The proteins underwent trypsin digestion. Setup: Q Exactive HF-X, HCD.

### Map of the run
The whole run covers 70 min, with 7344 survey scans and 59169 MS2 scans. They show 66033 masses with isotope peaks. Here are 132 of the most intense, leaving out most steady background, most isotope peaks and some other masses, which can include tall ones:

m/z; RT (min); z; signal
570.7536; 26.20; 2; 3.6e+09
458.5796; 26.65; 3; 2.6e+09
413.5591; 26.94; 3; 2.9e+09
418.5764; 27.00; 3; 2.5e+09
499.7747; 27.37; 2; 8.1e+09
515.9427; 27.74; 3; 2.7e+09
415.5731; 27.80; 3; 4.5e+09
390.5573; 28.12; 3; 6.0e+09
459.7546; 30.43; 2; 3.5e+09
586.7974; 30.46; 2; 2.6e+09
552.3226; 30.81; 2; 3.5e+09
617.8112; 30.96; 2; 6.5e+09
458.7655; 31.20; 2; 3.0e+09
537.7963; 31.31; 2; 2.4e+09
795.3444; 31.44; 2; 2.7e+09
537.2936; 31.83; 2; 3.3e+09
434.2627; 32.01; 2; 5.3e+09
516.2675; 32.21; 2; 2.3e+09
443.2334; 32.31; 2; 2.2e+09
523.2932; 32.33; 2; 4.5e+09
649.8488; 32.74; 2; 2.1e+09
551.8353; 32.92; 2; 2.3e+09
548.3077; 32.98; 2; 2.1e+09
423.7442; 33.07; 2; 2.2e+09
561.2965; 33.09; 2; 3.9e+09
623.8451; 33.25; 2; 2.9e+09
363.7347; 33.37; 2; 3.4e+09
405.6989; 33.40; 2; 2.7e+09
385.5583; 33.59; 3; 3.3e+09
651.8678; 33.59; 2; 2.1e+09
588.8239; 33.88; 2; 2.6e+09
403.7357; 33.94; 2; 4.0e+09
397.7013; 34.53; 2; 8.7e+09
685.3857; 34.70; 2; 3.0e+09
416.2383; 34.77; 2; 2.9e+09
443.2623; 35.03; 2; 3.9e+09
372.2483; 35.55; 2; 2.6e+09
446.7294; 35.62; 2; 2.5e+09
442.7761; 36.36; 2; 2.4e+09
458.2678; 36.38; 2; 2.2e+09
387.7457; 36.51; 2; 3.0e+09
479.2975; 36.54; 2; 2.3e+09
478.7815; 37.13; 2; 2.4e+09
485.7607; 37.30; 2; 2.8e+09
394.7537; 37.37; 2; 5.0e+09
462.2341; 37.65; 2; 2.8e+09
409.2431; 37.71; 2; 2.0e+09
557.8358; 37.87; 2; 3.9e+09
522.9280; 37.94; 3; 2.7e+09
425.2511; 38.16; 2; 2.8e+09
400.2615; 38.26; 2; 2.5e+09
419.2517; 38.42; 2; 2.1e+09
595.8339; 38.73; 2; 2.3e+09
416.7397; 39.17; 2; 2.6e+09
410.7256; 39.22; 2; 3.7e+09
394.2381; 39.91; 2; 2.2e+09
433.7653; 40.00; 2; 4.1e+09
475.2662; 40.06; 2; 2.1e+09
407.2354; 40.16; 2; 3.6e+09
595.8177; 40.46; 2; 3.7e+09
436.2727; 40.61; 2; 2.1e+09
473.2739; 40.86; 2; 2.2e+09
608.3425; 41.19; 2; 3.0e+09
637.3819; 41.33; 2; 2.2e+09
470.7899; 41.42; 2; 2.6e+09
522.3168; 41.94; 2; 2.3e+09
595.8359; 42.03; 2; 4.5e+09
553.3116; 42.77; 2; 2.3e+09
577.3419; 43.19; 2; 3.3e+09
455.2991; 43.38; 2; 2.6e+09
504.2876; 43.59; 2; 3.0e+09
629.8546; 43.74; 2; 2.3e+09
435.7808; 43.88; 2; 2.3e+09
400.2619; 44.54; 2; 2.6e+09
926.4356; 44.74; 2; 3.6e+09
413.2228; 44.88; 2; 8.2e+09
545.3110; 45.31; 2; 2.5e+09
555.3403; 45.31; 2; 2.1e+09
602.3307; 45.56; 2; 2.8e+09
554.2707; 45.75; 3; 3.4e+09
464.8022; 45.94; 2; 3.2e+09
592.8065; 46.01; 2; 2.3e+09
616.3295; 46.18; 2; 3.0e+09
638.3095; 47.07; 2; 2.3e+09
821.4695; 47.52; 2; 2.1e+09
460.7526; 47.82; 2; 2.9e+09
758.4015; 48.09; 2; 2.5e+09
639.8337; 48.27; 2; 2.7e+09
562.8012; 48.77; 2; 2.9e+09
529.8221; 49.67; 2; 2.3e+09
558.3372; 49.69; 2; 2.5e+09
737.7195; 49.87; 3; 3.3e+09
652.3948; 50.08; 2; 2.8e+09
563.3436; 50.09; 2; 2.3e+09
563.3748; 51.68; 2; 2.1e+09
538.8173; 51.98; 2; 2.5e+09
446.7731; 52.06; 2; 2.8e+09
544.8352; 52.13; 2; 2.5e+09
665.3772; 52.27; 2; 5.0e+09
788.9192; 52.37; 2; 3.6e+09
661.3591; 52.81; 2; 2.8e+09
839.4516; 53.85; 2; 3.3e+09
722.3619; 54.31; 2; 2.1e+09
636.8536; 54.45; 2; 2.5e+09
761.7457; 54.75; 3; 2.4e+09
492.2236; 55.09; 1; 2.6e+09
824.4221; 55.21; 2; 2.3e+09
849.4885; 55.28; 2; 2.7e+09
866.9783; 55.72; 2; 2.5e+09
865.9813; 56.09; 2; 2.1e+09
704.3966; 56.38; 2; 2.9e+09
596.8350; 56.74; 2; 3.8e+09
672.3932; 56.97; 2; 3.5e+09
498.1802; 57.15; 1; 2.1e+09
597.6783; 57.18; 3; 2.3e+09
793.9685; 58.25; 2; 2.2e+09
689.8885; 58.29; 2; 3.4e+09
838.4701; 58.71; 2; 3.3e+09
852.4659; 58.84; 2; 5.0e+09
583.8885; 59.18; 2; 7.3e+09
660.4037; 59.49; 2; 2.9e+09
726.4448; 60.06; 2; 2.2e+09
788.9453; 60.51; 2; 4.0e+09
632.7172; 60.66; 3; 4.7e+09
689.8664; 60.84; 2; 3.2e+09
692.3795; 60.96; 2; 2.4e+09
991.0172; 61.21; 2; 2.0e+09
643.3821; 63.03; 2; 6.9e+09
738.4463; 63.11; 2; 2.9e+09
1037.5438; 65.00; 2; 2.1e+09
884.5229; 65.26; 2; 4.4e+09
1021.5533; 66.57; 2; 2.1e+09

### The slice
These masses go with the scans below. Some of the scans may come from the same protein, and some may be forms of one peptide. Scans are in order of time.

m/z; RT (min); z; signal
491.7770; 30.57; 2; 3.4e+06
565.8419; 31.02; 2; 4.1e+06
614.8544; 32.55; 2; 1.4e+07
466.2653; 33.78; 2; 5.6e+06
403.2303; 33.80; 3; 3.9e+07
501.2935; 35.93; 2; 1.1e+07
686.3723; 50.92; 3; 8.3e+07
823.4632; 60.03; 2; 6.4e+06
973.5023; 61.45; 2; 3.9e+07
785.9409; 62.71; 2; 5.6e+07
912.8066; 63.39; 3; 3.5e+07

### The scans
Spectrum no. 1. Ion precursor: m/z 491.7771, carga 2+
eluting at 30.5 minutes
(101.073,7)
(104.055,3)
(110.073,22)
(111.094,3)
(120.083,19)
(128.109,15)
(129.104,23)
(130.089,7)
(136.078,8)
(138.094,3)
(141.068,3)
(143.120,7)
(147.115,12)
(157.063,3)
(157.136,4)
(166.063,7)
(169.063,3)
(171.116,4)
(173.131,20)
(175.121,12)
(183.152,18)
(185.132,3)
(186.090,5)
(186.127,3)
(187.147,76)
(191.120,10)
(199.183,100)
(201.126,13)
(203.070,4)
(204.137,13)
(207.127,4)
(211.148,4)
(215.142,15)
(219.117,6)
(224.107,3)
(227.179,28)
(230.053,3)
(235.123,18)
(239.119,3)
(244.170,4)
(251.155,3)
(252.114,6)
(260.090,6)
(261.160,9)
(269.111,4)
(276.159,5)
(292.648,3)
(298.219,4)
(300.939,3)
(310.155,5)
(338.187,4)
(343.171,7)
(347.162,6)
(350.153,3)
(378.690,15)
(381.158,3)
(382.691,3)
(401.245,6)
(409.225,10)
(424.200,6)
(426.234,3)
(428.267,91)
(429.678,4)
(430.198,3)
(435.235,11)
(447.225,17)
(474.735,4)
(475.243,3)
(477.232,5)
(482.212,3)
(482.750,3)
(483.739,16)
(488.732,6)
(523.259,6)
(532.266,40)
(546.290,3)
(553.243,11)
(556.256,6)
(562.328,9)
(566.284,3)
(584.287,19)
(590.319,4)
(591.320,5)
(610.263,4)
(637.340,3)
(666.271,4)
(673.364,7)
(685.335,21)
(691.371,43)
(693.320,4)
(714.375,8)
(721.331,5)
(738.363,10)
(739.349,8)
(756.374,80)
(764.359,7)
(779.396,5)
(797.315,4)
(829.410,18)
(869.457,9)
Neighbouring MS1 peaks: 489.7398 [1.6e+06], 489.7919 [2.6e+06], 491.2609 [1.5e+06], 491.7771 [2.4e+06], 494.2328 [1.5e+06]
Suggested sequence: LIATHNEGK
Confidence: 99%
Marked peaks: 110.07 (imm(H)); 129.10 (y1-18); 130.09 (y1-17); 147.12 (y1); 186.13 (y2-18); 199.18 (a2); 204.14 (y2); 227.18 (b2); 292.65 (y5^2); 298.22 (b3); 310.16 (internal ATH); 343.17 (y6^2); 378.69 (y7^2); 381.16 (internal HNE); 424.20 (internal ATHN); 430.20 (y4-17); 435.24 (y8^2); 447.23 (y4); 584.29 (y5); 685.34 (y6); 738.36 (y7-18); 739.35 (y7-17); 756.37 (y7); 869.46 (y8)

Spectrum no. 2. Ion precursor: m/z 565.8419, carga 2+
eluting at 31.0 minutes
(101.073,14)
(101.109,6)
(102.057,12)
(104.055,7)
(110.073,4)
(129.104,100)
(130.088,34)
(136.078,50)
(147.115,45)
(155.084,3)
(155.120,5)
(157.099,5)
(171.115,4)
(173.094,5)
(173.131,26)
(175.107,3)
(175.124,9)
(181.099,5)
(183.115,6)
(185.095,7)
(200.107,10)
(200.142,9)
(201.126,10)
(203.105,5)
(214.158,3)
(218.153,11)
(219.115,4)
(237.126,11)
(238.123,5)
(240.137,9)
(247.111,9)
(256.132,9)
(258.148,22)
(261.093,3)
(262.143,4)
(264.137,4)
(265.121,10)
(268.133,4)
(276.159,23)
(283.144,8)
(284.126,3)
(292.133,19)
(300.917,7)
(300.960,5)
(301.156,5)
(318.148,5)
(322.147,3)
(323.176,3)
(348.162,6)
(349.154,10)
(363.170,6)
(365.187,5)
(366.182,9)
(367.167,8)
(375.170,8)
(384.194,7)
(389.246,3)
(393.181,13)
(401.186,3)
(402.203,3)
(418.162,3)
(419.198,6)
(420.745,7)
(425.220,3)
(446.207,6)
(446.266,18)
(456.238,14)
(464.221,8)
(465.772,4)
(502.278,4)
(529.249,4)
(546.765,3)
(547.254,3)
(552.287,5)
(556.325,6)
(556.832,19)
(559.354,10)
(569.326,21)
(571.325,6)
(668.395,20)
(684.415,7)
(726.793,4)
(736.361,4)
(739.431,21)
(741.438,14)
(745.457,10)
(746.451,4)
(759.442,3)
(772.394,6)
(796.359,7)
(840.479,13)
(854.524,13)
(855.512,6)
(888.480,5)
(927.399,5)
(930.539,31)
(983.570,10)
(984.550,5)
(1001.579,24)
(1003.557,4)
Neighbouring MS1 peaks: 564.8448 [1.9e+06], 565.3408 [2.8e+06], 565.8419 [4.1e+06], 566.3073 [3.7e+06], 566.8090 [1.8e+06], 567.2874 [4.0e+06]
Suggested sequence: KAGQSVIGIEK isolated at M+1
Confidence: 99%
Marked peaks: 101.07 (imm(Q)); 101.11 (a1); 102.06 (imm(E)); 129.10 (y1-18); 130.09 (y1-17); 147.12 (y1); 183.12 (b2-17); 200.14 (b2); 240.14 (b3-17); 258.15 (y2-18); 276.16 (y2); 389.25 (y3); 446.27 (y4); 465.77 (y9^2); 556.83 (precursor-17^2); 559.35 (y5); 571.33 (b6); 684.42 (b7); 741.44 (b8); 745.46 (y7); 854.52 (b9); 855.51 (y8-18); 930.54 (y9); 983.57 (b10); 984.55 (y10-17); 1001.58 (y10)

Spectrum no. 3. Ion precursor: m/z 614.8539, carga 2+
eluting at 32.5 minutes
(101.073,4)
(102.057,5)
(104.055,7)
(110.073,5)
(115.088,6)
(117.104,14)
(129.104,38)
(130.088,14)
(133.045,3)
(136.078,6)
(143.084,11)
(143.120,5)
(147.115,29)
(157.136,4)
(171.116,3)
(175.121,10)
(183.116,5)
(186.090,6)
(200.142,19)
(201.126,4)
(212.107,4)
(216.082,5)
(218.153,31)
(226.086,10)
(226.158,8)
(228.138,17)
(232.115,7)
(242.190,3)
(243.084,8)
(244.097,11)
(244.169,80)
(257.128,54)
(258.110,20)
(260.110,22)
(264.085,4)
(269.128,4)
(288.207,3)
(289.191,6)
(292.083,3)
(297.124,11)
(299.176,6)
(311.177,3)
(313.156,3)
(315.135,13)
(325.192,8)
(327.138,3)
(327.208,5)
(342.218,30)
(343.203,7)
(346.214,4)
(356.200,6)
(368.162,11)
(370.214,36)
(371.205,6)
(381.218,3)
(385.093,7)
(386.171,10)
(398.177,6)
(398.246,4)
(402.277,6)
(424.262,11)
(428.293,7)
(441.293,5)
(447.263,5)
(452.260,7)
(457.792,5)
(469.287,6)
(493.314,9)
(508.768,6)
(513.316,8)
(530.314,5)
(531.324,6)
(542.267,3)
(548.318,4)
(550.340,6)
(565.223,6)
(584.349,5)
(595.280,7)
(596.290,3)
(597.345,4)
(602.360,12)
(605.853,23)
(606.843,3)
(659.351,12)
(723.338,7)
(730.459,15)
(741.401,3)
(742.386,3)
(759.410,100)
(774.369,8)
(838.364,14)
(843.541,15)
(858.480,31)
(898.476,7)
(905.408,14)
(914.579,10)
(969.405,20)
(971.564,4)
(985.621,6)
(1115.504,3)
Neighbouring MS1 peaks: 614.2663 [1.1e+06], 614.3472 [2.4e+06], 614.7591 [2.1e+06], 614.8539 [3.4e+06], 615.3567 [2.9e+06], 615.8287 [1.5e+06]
Suggested sequence: ENAALKAEAIAK
Confidence: 90%
Marked peaks: 102.06 (a1); 129.10 (y1-18); 130.09 (y1-17); 147.12 (y1); 200.14 (y2-18); 201.13 (y2-17); 218.15 (y2); 226.09 (b2-18); 244.10 (b2); 257.13 (internal NAA); 297.12 (b3-18); 315.14 (b3); 368.16 (b4-18); 370.21 (internal NAAL); 386.17 (b4); 402.28 (y4); 457.79 (y9^2); 493.31 (y10^2); 513.32 (y5-18); 531.32 (y5); 550.34 (y11^2); 584.35 (y6-18); 602.36 (y6); 605.85 (precursor-18^2); 730.46 (y7); 843.54 (y8); 898.48 (b9); 914.58 (y9); 985.62 (y10)

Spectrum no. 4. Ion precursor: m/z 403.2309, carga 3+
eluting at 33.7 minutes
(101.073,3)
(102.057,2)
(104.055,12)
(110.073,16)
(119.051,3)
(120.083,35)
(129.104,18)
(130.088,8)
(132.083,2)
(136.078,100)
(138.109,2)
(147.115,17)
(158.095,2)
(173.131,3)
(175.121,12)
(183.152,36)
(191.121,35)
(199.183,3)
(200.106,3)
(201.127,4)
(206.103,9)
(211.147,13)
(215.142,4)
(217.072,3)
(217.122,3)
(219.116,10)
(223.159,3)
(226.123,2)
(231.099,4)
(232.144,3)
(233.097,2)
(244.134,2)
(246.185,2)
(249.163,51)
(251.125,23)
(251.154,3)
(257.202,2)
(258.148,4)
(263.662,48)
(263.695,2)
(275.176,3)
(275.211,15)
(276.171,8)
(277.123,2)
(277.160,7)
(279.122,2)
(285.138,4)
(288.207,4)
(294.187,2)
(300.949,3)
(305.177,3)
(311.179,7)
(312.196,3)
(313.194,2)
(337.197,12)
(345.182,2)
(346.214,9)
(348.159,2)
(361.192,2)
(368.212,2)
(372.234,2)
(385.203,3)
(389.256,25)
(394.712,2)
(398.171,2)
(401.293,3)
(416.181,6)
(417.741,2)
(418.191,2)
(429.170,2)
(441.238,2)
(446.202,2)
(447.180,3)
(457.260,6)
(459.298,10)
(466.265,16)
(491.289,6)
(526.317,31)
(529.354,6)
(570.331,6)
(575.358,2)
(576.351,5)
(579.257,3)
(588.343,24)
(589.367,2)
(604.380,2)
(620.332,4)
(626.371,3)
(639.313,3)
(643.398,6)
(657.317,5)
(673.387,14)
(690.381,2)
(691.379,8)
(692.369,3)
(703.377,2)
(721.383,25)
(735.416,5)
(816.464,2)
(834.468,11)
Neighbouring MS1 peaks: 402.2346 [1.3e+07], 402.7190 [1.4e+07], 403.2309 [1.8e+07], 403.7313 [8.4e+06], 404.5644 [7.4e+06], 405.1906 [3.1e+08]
Suggested sequence: YLPLTETDKK
Confidence: 99%
Marked peaks: 102.06 (imm(E)); 129.10 (y1-18); 130.09 (y1-17); 136.08 (imm(Y)); 138.11 (y2^2); 147.12 (y1); 249.16 (a2); 257.20 (y2-18); 275.21 (y2); 277.16 (b2); 294.19 (internal PLT-18); 311.18 (y8^3); 312.20 (internal PLT); 345.18 (internal TDK); 346.21 (a3); 361.19 (y6^2); 417.74 (y7^2); 441.24 (internal PLTE); 447.18 (internal TETD); 457.26 (y8-18^2); 466.27 (y8^2); 491.29 (y4); 570.33 (b5-18); 588.34 (b5); 620.33 (y5); 657.32 (internal PLTETD); 703.38 (y6-18); 721.38 (y6); 816.46 (y7-18); 834.47 (y7)

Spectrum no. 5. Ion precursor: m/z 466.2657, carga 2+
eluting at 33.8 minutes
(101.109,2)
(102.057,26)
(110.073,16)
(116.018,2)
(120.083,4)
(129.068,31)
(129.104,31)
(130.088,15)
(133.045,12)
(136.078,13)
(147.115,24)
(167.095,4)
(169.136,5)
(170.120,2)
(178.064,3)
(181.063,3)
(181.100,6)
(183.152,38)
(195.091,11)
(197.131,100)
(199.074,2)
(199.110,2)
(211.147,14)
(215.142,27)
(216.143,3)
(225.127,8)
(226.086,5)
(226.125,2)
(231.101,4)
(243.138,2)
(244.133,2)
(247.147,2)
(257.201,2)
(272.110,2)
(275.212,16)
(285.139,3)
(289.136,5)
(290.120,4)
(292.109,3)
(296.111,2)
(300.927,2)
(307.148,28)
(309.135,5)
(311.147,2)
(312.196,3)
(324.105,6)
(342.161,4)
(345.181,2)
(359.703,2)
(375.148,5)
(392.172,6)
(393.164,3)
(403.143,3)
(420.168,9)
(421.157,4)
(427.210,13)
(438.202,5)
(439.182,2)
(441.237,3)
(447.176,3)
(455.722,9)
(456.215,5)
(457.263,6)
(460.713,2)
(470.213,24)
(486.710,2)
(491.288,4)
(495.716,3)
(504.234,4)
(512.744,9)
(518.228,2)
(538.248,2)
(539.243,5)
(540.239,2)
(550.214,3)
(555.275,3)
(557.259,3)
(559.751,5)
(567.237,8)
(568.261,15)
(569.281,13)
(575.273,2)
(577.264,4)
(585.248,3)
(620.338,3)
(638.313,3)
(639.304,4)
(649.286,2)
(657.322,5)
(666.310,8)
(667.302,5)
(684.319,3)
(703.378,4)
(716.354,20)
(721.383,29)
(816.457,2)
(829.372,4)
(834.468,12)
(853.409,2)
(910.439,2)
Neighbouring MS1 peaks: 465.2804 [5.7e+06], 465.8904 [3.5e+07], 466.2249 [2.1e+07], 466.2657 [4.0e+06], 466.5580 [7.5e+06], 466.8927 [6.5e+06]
Relative to scan 4, this peptide measures about 276.15 Da lighter. The two peak together, so the shorter may have broken off the longer in the ion source. Recurring here: that scan's y1, y2, y4, y5, y6 and y7. Moved by the same mass: that scan's b5 to 312.20 (b3 here).
Suggested sequence: PLTETDKK
Confidence: 99%
Marked peaks: 101.11 (imm(K)); 102.06 (imm(E)); 129.10 (y1-18); 130.09 (y1-17); 147.12 (y1); 183.15 (a2); 211.15 (b2); 257.20 (y2-18); 275.21 (y2); 312.20 (b3); 345.18 (internal TDK); 441.24 (b4); 447.18 (internal TETD); 457.26 (precursor-18^2); 491.29 (y4); 620.34 (y5); 639.30 (b6-18); 657.32 (b6); 703.38 (y6-18); 721.38 (y6); 816.46 (y7-18); 834.47 (y7)

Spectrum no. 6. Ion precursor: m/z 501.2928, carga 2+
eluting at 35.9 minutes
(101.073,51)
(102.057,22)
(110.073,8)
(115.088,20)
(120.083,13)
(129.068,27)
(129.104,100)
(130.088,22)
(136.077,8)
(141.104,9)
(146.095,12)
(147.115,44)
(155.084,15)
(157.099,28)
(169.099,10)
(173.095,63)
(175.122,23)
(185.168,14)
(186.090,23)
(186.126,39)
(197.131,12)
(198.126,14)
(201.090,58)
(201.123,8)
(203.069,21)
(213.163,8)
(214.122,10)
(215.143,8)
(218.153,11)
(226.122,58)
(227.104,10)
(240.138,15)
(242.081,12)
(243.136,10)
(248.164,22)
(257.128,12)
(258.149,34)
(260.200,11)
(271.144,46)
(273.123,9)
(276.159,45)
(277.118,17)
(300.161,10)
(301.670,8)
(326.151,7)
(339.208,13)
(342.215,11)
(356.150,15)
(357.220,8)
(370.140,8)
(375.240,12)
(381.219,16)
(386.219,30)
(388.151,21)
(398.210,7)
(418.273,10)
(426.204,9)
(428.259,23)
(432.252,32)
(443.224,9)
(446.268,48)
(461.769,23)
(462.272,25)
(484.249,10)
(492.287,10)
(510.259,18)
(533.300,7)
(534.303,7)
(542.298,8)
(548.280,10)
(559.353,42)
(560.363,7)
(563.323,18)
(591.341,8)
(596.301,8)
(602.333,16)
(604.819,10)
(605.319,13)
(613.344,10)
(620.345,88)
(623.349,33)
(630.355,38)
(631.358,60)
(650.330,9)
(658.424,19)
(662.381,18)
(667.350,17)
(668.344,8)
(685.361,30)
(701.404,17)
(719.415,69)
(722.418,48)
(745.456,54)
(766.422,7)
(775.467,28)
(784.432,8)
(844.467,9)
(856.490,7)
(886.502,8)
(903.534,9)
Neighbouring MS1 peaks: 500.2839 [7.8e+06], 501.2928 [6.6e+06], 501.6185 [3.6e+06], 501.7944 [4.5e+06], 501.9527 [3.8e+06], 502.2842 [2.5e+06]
Suggested sequence: AGQSVIGIEK
Confidence: 99%
Marked peaks: 101.07 (a2); 102.06 (imm(E)); 129.07 (b2); 129.10 (y1-18); 130.09 (y1-17); 147.12 (y1); 257.13 (b3); 258.15 (y2-18); 273.12 (internal GQS); 276.16 (y2); 300.16 (internal GIE); 326.15 (b4-18); 357.22 (internal SVIG); 426.20 (b5-17); 428.26 (y4-18); 446.27 (y4); 492.29 (precursor-18^2); 559.35 (y5); 613.34 (b7); 658.42 (y6); 745.46 (y7); 856.49 (y8-17)

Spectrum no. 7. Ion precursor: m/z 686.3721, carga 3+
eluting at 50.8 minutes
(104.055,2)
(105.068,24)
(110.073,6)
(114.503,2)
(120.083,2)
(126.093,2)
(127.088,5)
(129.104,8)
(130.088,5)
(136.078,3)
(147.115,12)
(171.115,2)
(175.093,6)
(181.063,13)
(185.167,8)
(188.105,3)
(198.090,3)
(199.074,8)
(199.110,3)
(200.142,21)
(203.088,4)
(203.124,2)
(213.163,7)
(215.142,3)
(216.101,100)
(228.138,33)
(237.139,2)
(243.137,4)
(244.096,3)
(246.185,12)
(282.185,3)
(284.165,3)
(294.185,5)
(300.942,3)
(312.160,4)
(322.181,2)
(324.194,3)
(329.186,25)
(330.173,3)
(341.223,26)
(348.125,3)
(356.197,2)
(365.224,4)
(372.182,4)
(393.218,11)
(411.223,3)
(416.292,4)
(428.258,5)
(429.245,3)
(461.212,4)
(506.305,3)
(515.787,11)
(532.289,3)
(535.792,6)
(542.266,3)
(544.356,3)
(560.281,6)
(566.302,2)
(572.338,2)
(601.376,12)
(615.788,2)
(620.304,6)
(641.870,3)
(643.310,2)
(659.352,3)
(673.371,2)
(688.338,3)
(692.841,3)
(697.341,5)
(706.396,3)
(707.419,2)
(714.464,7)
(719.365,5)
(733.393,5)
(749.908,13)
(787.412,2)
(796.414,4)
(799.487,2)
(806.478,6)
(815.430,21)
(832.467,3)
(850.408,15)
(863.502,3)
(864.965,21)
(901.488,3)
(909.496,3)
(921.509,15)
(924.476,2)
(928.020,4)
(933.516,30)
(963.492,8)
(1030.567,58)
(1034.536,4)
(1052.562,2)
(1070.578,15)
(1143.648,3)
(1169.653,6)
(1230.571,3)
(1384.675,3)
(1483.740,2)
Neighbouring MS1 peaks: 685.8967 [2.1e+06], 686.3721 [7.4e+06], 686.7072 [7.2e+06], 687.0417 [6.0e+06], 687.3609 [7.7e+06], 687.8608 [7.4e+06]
Suggested sequence: SQIVMSELVHPEYQAVVK
Confidence: 99%
Marked peaks: 104.06 (imm(M)); 110.07 (imm(H)); 129.10 (y1-18); 130.09 (y1-17); 136.08 (imm(Y)); 147.12 (y1); 171.12 (internal AV); 185.17 (internal IV-28); 188.11 (a2); 198.09 (b2-18); 199.07 (b2-17); 213.16 (internal IV); 215.14 (internal EL-28); 216.10 (b2); 237.14 (internal VH); 243.14 (internal EL); 246.19 (y2); 312.16 (b3-17); 329.19 (b3); 330.17 (internal SEL); 341.22 (internal QIV); 348.13 (internal MSE); 416.29 (y4); 428.26 (b4); 461.21 (internal MSEL); 535.79 (y9^2); 544.36 (y5); 641.87 (y11^2); 688.34 (internal PEYQAV); 706.40 (y12^2); 707.42 (y6); 749.91 (y13^2); 815.43 (y14^2); 864.97 (y15^2); 921.51 (y16^2); 933.52 (y8); 1052.56 (y9-18); 1070.58 (y9); 1169.65 (y10)
Probable second peptide in the scan: EPLAIMVDATGEK [z=2] - 719.37 (y7); 850.41 (y8); 963.49 (y9); 1034.54 (y10)

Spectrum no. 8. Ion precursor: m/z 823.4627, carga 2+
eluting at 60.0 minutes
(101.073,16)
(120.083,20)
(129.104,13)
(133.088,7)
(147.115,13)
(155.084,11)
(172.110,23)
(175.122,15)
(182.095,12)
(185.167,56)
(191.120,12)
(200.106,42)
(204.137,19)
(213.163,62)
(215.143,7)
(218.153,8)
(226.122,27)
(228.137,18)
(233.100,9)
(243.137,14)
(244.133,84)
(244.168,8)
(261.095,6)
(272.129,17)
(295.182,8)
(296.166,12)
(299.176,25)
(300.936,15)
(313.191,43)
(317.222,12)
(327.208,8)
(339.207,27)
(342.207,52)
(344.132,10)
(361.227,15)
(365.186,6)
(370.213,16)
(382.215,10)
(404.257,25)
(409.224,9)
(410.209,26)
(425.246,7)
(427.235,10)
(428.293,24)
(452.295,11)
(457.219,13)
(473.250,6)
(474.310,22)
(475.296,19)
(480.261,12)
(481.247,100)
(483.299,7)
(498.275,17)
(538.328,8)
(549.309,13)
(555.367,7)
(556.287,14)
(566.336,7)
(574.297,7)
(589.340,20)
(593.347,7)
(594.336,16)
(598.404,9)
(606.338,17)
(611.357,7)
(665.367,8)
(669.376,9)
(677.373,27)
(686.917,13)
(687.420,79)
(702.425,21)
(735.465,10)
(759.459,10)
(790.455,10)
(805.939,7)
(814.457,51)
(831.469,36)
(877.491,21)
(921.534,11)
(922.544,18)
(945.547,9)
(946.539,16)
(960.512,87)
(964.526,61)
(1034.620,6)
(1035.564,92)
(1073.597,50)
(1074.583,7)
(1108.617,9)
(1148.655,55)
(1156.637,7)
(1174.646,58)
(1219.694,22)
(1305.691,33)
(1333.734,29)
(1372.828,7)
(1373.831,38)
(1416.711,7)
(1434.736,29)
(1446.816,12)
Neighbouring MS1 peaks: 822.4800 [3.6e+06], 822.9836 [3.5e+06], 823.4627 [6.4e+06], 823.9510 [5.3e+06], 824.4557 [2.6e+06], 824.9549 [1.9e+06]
Suggested sequence: QALNALASSIAMASLGK
Confidence: 99%
Marked peaks: 101.07 (a1); 129.10 (y1-18); 147.12 (y1); 172.11 (a2); 182.10 (b2-18); 200.11 (b2); 204.14 (y2); 295.18 (b3-18); 296.17 (b3-17); 299.18 (internal ALN); 313.19 (b3); 317.22 (y3); 370.21 (internal ALNA); 404.26 (y4); 409.22 (b4-18); 410.21 (b4-17); 427.24 (b4); 475.30 (y5); 480.26 (b5-18); 481.25 (b5-17); 498.28 (b5); 593.35 (b6-18); 594.34 (b6-17); 606.34 (y6); 611.36 (b6); 665.37 (b7-17); 677.37 (y7); 790.46 (y8); 814.46 (precursor-18^2); 877.49 (y9); 964.53 (y10); 1035.56 (y11); 1148.66 (y12); 1219.69 (y13); 1333.73 (y14); 1446.82 (y15)

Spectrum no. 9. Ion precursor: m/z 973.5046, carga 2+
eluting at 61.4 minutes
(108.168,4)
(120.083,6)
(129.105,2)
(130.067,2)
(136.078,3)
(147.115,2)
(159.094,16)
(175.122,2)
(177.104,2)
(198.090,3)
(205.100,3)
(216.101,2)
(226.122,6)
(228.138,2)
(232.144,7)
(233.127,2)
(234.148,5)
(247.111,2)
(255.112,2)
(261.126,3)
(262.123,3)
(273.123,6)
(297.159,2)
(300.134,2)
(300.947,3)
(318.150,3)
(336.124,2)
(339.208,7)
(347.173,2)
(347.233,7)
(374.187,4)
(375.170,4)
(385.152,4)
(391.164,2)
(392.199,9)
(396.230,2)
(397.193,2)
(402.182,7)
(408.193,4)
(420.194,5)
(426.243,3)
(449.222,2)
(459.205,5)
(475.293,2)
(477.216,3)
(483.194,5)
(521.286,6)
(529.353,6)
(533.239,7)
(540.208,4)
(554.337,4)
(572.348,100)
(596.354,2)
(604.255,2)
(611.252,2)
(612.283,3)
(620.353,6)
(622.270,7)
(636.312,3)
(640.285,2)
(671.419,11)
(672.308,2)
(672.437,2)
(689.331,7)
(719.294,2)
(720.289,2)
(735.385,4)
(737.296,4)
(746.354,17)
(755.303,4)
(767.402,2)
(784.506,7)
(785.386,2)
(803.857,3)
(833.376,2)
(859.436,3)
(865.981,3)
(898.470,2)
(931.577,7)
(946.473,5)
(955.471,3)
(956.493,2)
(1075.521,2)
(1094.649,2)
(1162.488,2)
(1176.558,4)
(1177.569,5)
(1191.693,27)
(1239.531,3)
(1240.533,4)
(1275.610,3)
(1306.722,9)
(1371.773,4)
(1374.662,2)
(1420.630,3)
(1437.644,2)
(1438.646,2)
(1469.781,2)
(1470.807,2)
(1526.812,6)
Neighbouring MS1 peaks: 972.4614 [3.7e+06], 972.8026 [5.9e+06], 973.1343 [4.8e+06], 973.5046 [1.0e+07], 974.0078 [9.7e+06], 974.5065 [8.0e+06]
Suggested sequence: GSAGFGYDPYFLVPQLSK
Confidence: 99%
Marked peaks: 120.08 (imm(F)); 129.11 (y1-18); 136.08 (imm(Y)); 147.12 (y1); 177.10 (internal GF-28); 198.09 (b3-18); 205.10 (internal GF); 216.10 (b3); 226.12 (internal PQ); 234.15 (y2); 255.11 (b4-18); 261.13 (internal PY); 262.12 (internal GFG); 273.12 (b4); 336.12 (internal GYD); 339.21 (internal PQL); 347.23 (y3); 392.20 (a5); 402.18 (b5-18); 420.19 (b5); 426.24 (internal PQLS); 449.22 (a6); 459.21 (b6-18); 475.29 (y4); 477.22 (b6); 483.19 (internal FGYD); 521.29 (internal PYFL); 554.34 (y5-18); 572.35 (y5); 596.35 (y10^2); 612.28 (a7); 620.35 (internal PYFLV); 622.27 (b7-18); 640.29 (b7); 671.42 (y6); 737.30 (b8-18); 755.30 (b8); 784.51 (y7); 931.58 (y8); 1094.65 (y9); 1162.49 (b11); 1191.69 (y10); 1306.72 (y11); 1374.66 (b13); 1469.78 (y12); 1526.81 (y13)

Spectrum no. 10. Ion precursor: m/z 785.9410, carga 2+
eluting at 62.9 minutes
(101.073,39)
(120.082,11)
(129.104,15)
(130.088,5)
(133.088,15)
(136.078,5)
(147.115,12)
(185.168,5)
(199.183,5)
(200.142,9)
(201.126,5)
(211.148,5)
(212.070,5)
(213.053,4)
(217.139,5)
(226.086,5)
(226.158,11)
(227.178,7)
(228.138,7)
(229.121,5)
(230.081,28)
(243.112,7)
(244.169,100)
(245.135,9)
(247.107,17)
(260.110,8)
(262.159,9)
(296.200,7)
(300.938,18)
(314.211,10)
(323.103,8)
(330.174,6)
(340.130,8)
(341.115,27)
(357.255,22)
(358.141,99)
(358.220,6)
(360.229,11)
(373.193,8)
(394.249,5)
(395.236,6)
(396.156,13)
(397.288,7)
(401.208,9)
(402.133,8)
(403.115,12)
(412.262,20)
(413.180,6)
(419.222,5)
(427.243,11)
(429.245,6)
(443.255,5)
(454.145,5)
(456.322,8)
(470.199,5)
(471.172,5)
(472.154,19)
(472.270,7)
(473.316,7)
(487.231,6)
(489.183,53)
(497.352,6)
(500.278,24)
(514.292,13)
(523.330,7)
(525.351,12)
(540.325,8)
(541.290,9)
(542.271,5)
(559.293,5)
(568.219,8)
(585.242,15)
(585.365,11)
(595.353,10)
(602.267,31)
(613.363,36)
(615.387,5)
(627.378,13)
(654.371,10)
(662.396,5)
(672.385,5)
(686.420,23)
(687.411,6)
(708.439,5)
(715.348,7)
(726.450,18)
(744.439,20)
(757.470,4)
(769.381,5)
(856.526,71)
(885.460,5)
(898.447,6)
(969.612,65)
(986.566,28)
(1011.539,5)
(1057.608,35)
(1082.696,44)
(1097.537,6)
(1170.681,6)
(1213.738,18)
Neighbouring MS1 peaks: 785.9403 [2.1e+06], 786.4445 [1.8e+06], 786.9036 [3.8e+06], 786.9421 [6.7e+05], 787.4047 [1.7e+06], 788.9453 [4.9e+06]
Suggested sequence: DNQMLIAVTEVIPK
Confidence: 99%
Marked peaks: 101.07 (imm(Q)); 129.10 (y1-18); 130.09 (y1-17); 147.12 (y1); 199.18 (internal LI-28); 201.13 (internal VT); 211.15 (internal IP); 212.07 (b2-18); 213.05 (b2-17); 217.14 (internal ML-28); 226.16 (y2-18); 227.18 (internal LI); 229.12 (internal EV); 230.08 (b2); 243.11 (internal NQ); 244.17 (y2); 245.14 (internal ML); 260.11 (internal QM); 340.13 (b3-18); 341.12 (b3-17); 357.26 (y3); 358.14 (b3); 358.22 (internal MLI); 373.19 (internal QML); 397.29 (internal LIAV); 401.21 (internal AVTE); 443.26 (internal TEVI); 456.32 (y4); 471.17 (b4-18); 472.15 (b4-17); 489.18 (b4); 585.24 (b5-17); 585.37 (y5); 602.27 (b5); 662.40 (y12-18^2); 686.42 (y6); 715.35 (b6); 856.53 (y8); 885.46 (b8); 969.61 (y9); 1082.70 (y10); 1097.54 (b10-18); 1213.74 (y11)
Probable second peptide in the scan: DGNDLAEIEAAIAAAK [z=2] - 360.23 (y4); 402.13 (b4); 473.32 (y5); 615.39 (y7); 744.44 (y8); 986.57 (y10); 1057.61 (y11); 1170.68 (y12)

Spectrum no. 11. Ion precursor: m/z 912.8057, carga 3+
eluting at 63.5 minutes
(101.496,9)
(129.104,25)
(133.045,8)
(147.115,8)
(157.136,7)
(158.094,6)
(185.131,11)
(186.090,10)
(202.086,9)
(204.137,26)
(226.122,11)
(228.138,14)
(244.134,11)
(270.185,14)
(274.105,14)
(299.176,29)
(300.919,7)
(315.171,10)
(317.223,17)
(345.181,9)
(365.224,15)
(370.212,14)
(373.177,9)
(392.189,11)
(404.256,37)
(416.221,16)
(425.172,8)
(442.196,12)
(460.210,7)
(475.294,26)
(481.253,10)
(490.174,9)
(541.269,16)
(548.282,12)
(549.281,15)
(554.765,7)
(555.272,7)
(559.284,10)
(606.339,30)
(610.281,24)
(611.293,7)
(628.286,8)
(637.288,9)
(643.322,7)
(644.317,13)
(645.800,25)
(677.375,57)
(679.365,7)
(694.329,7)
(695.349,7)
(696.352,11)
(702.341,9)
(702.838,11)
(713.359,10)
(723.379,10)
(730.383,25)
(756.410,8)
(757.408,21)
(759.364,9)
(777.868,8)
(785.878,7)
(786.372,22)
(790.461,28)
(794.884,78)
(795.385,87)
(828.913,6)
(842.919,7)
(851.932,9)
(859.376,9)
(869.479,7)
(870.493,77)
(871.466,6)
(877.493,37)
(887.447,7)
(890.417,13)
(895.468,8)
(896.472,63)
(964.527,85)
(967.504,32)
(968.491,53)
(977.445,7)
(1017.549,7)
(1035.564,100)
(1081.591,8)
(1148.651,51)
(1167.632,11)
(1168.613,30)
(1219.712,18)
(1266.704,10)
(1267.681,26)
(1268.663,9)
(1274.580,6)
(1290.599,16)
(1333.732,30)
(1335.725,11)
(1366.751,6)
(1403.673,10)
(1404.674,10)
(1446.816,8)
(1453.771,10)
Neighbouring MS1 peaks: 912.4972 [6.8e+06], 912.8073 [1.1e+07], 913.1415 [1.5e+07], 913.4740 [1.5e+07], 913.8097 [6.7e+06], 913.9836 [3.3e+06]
Compared with scan 8, this peptide measures about 1090.48 Da heavier. Shared peaks include scan 8's y7, y8, y9, y10, y11, y12, y14 and y15. Moved by the same mass: that scan's b2 to 1290.60 (b12 here), b3 to 1403.67 (b13 here).
Suggested sequence: DKATSNIC[Carbamidomethyl]SNQALNALASSIAMASLGK
Confidence: 99%
Marked peaks: 129.10 (y1-18); 133.05 (imm(C(cam))); 147.12 (y1); 157.14 (internal AL-28); 158.09 (internal NA-28); 185.13 (internal AL); 186.09 (internal NA); 202.09 (internal SN); 204.14 (y2); 226.12 (b2-18); 228.14 (internal NI); 244.13 (b2); 299.18 (internal ALN); 315.17 (b3); 317.22 (y3); 370.21 (internal ALNA); 404.26 (y4); 416.22 (b4); 475.29 (y5); 606.34 (y6); 610.28 (b11^2); 637.29 (b12-17^2); 645.80 (b12^2); 677.38 (y7); 702.34 (b13^2); 702.84 (b13^2+i); 713.36 (b7-17); 730.38 (b7); 759.36 (b14^2); 785.88 (b15-18^2); 786.37 (b15-17^2); 790.46 (y8); 794.88 (b15^2); 795.39 (b15^2+i); 842.92 (b16-17^2); 877.49 (y9); 890.42 (b8); 964.53 (y10); 977.45 (b9); 1017.55 (y11-18); 1035.56 (y11); 1148.65 (y12); 1290.60 (b12); 1333.73 (y14); 1403.67 (b13); 1404.67 (b13+i); 1446.82 (y15)
Probable second peptide in the scan: GTDVSVVSIPSFNLFDK [z=2] - 274.11 (b3); 373.18 (b4); 460.21 (b5); 559.28 (b6); 967.50 (y8)

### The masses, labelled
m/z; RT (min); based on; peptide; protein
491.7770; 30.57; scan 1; LIATHNEGK; rdgB
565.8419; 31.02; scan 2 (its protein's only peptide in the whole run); KAGQSVIGIEK isolated at M+1; Tripartite tricarboxylate transporter TctA family protein (A0A1D2LNH0) (rests on one peptide)
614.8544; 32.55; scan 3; ENAALKAEAIAK; rdgB
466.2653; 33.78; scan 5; PLTETDKK; gcvPA
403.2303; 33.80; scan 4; YLPLTETDKK; gcvPA
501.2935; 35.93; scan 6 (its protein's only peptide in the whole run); AGQSVIGIEK; Tripartite tricarboxylate transporter TctA family protein (A0A1D2LNH0) (rests on one peptide)
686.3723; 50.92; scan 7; SQIVMSELVHPEYQAVVK; gcvPA
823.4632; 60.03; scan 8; QALNALASSIAMASLGK; gcvPA
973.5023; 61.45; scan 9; GSAGFGYDPYFLVPQLSK; rdgB
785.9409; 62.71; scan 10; DNQMLIAVTEVIPK; gcvPA
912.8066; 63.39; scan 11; DKATSNIC[Carbamidomethyl]SNQALNALASSIAMASLGK; gcvPA

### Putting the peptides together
- Scans 1, 3 and 9: 3 peptides of dITP/XTP pyrophosphatase (rdgB, A0A1D2L735). These scans cover residues 5-13, 49-60 and 149-166 of its 202 residues.
- Scans 2 and 6: 2 peptides of Tripartite tricarboxylate transporter TctA family protein (BTBSAS_50024, A0A1D2LNH0). These scans cover residues 94-104 of its 450 residues.
- Scans 4, 5, 7, 8, 10 and 11: 6 peptides of Probable glycine dehydrogenase (decarboxylating) subunit 1 (gcvPA, A0A1D2LBI4). These scans cover residues 6-15, 157-174, 323-349 and 421-434 of its 448 residues.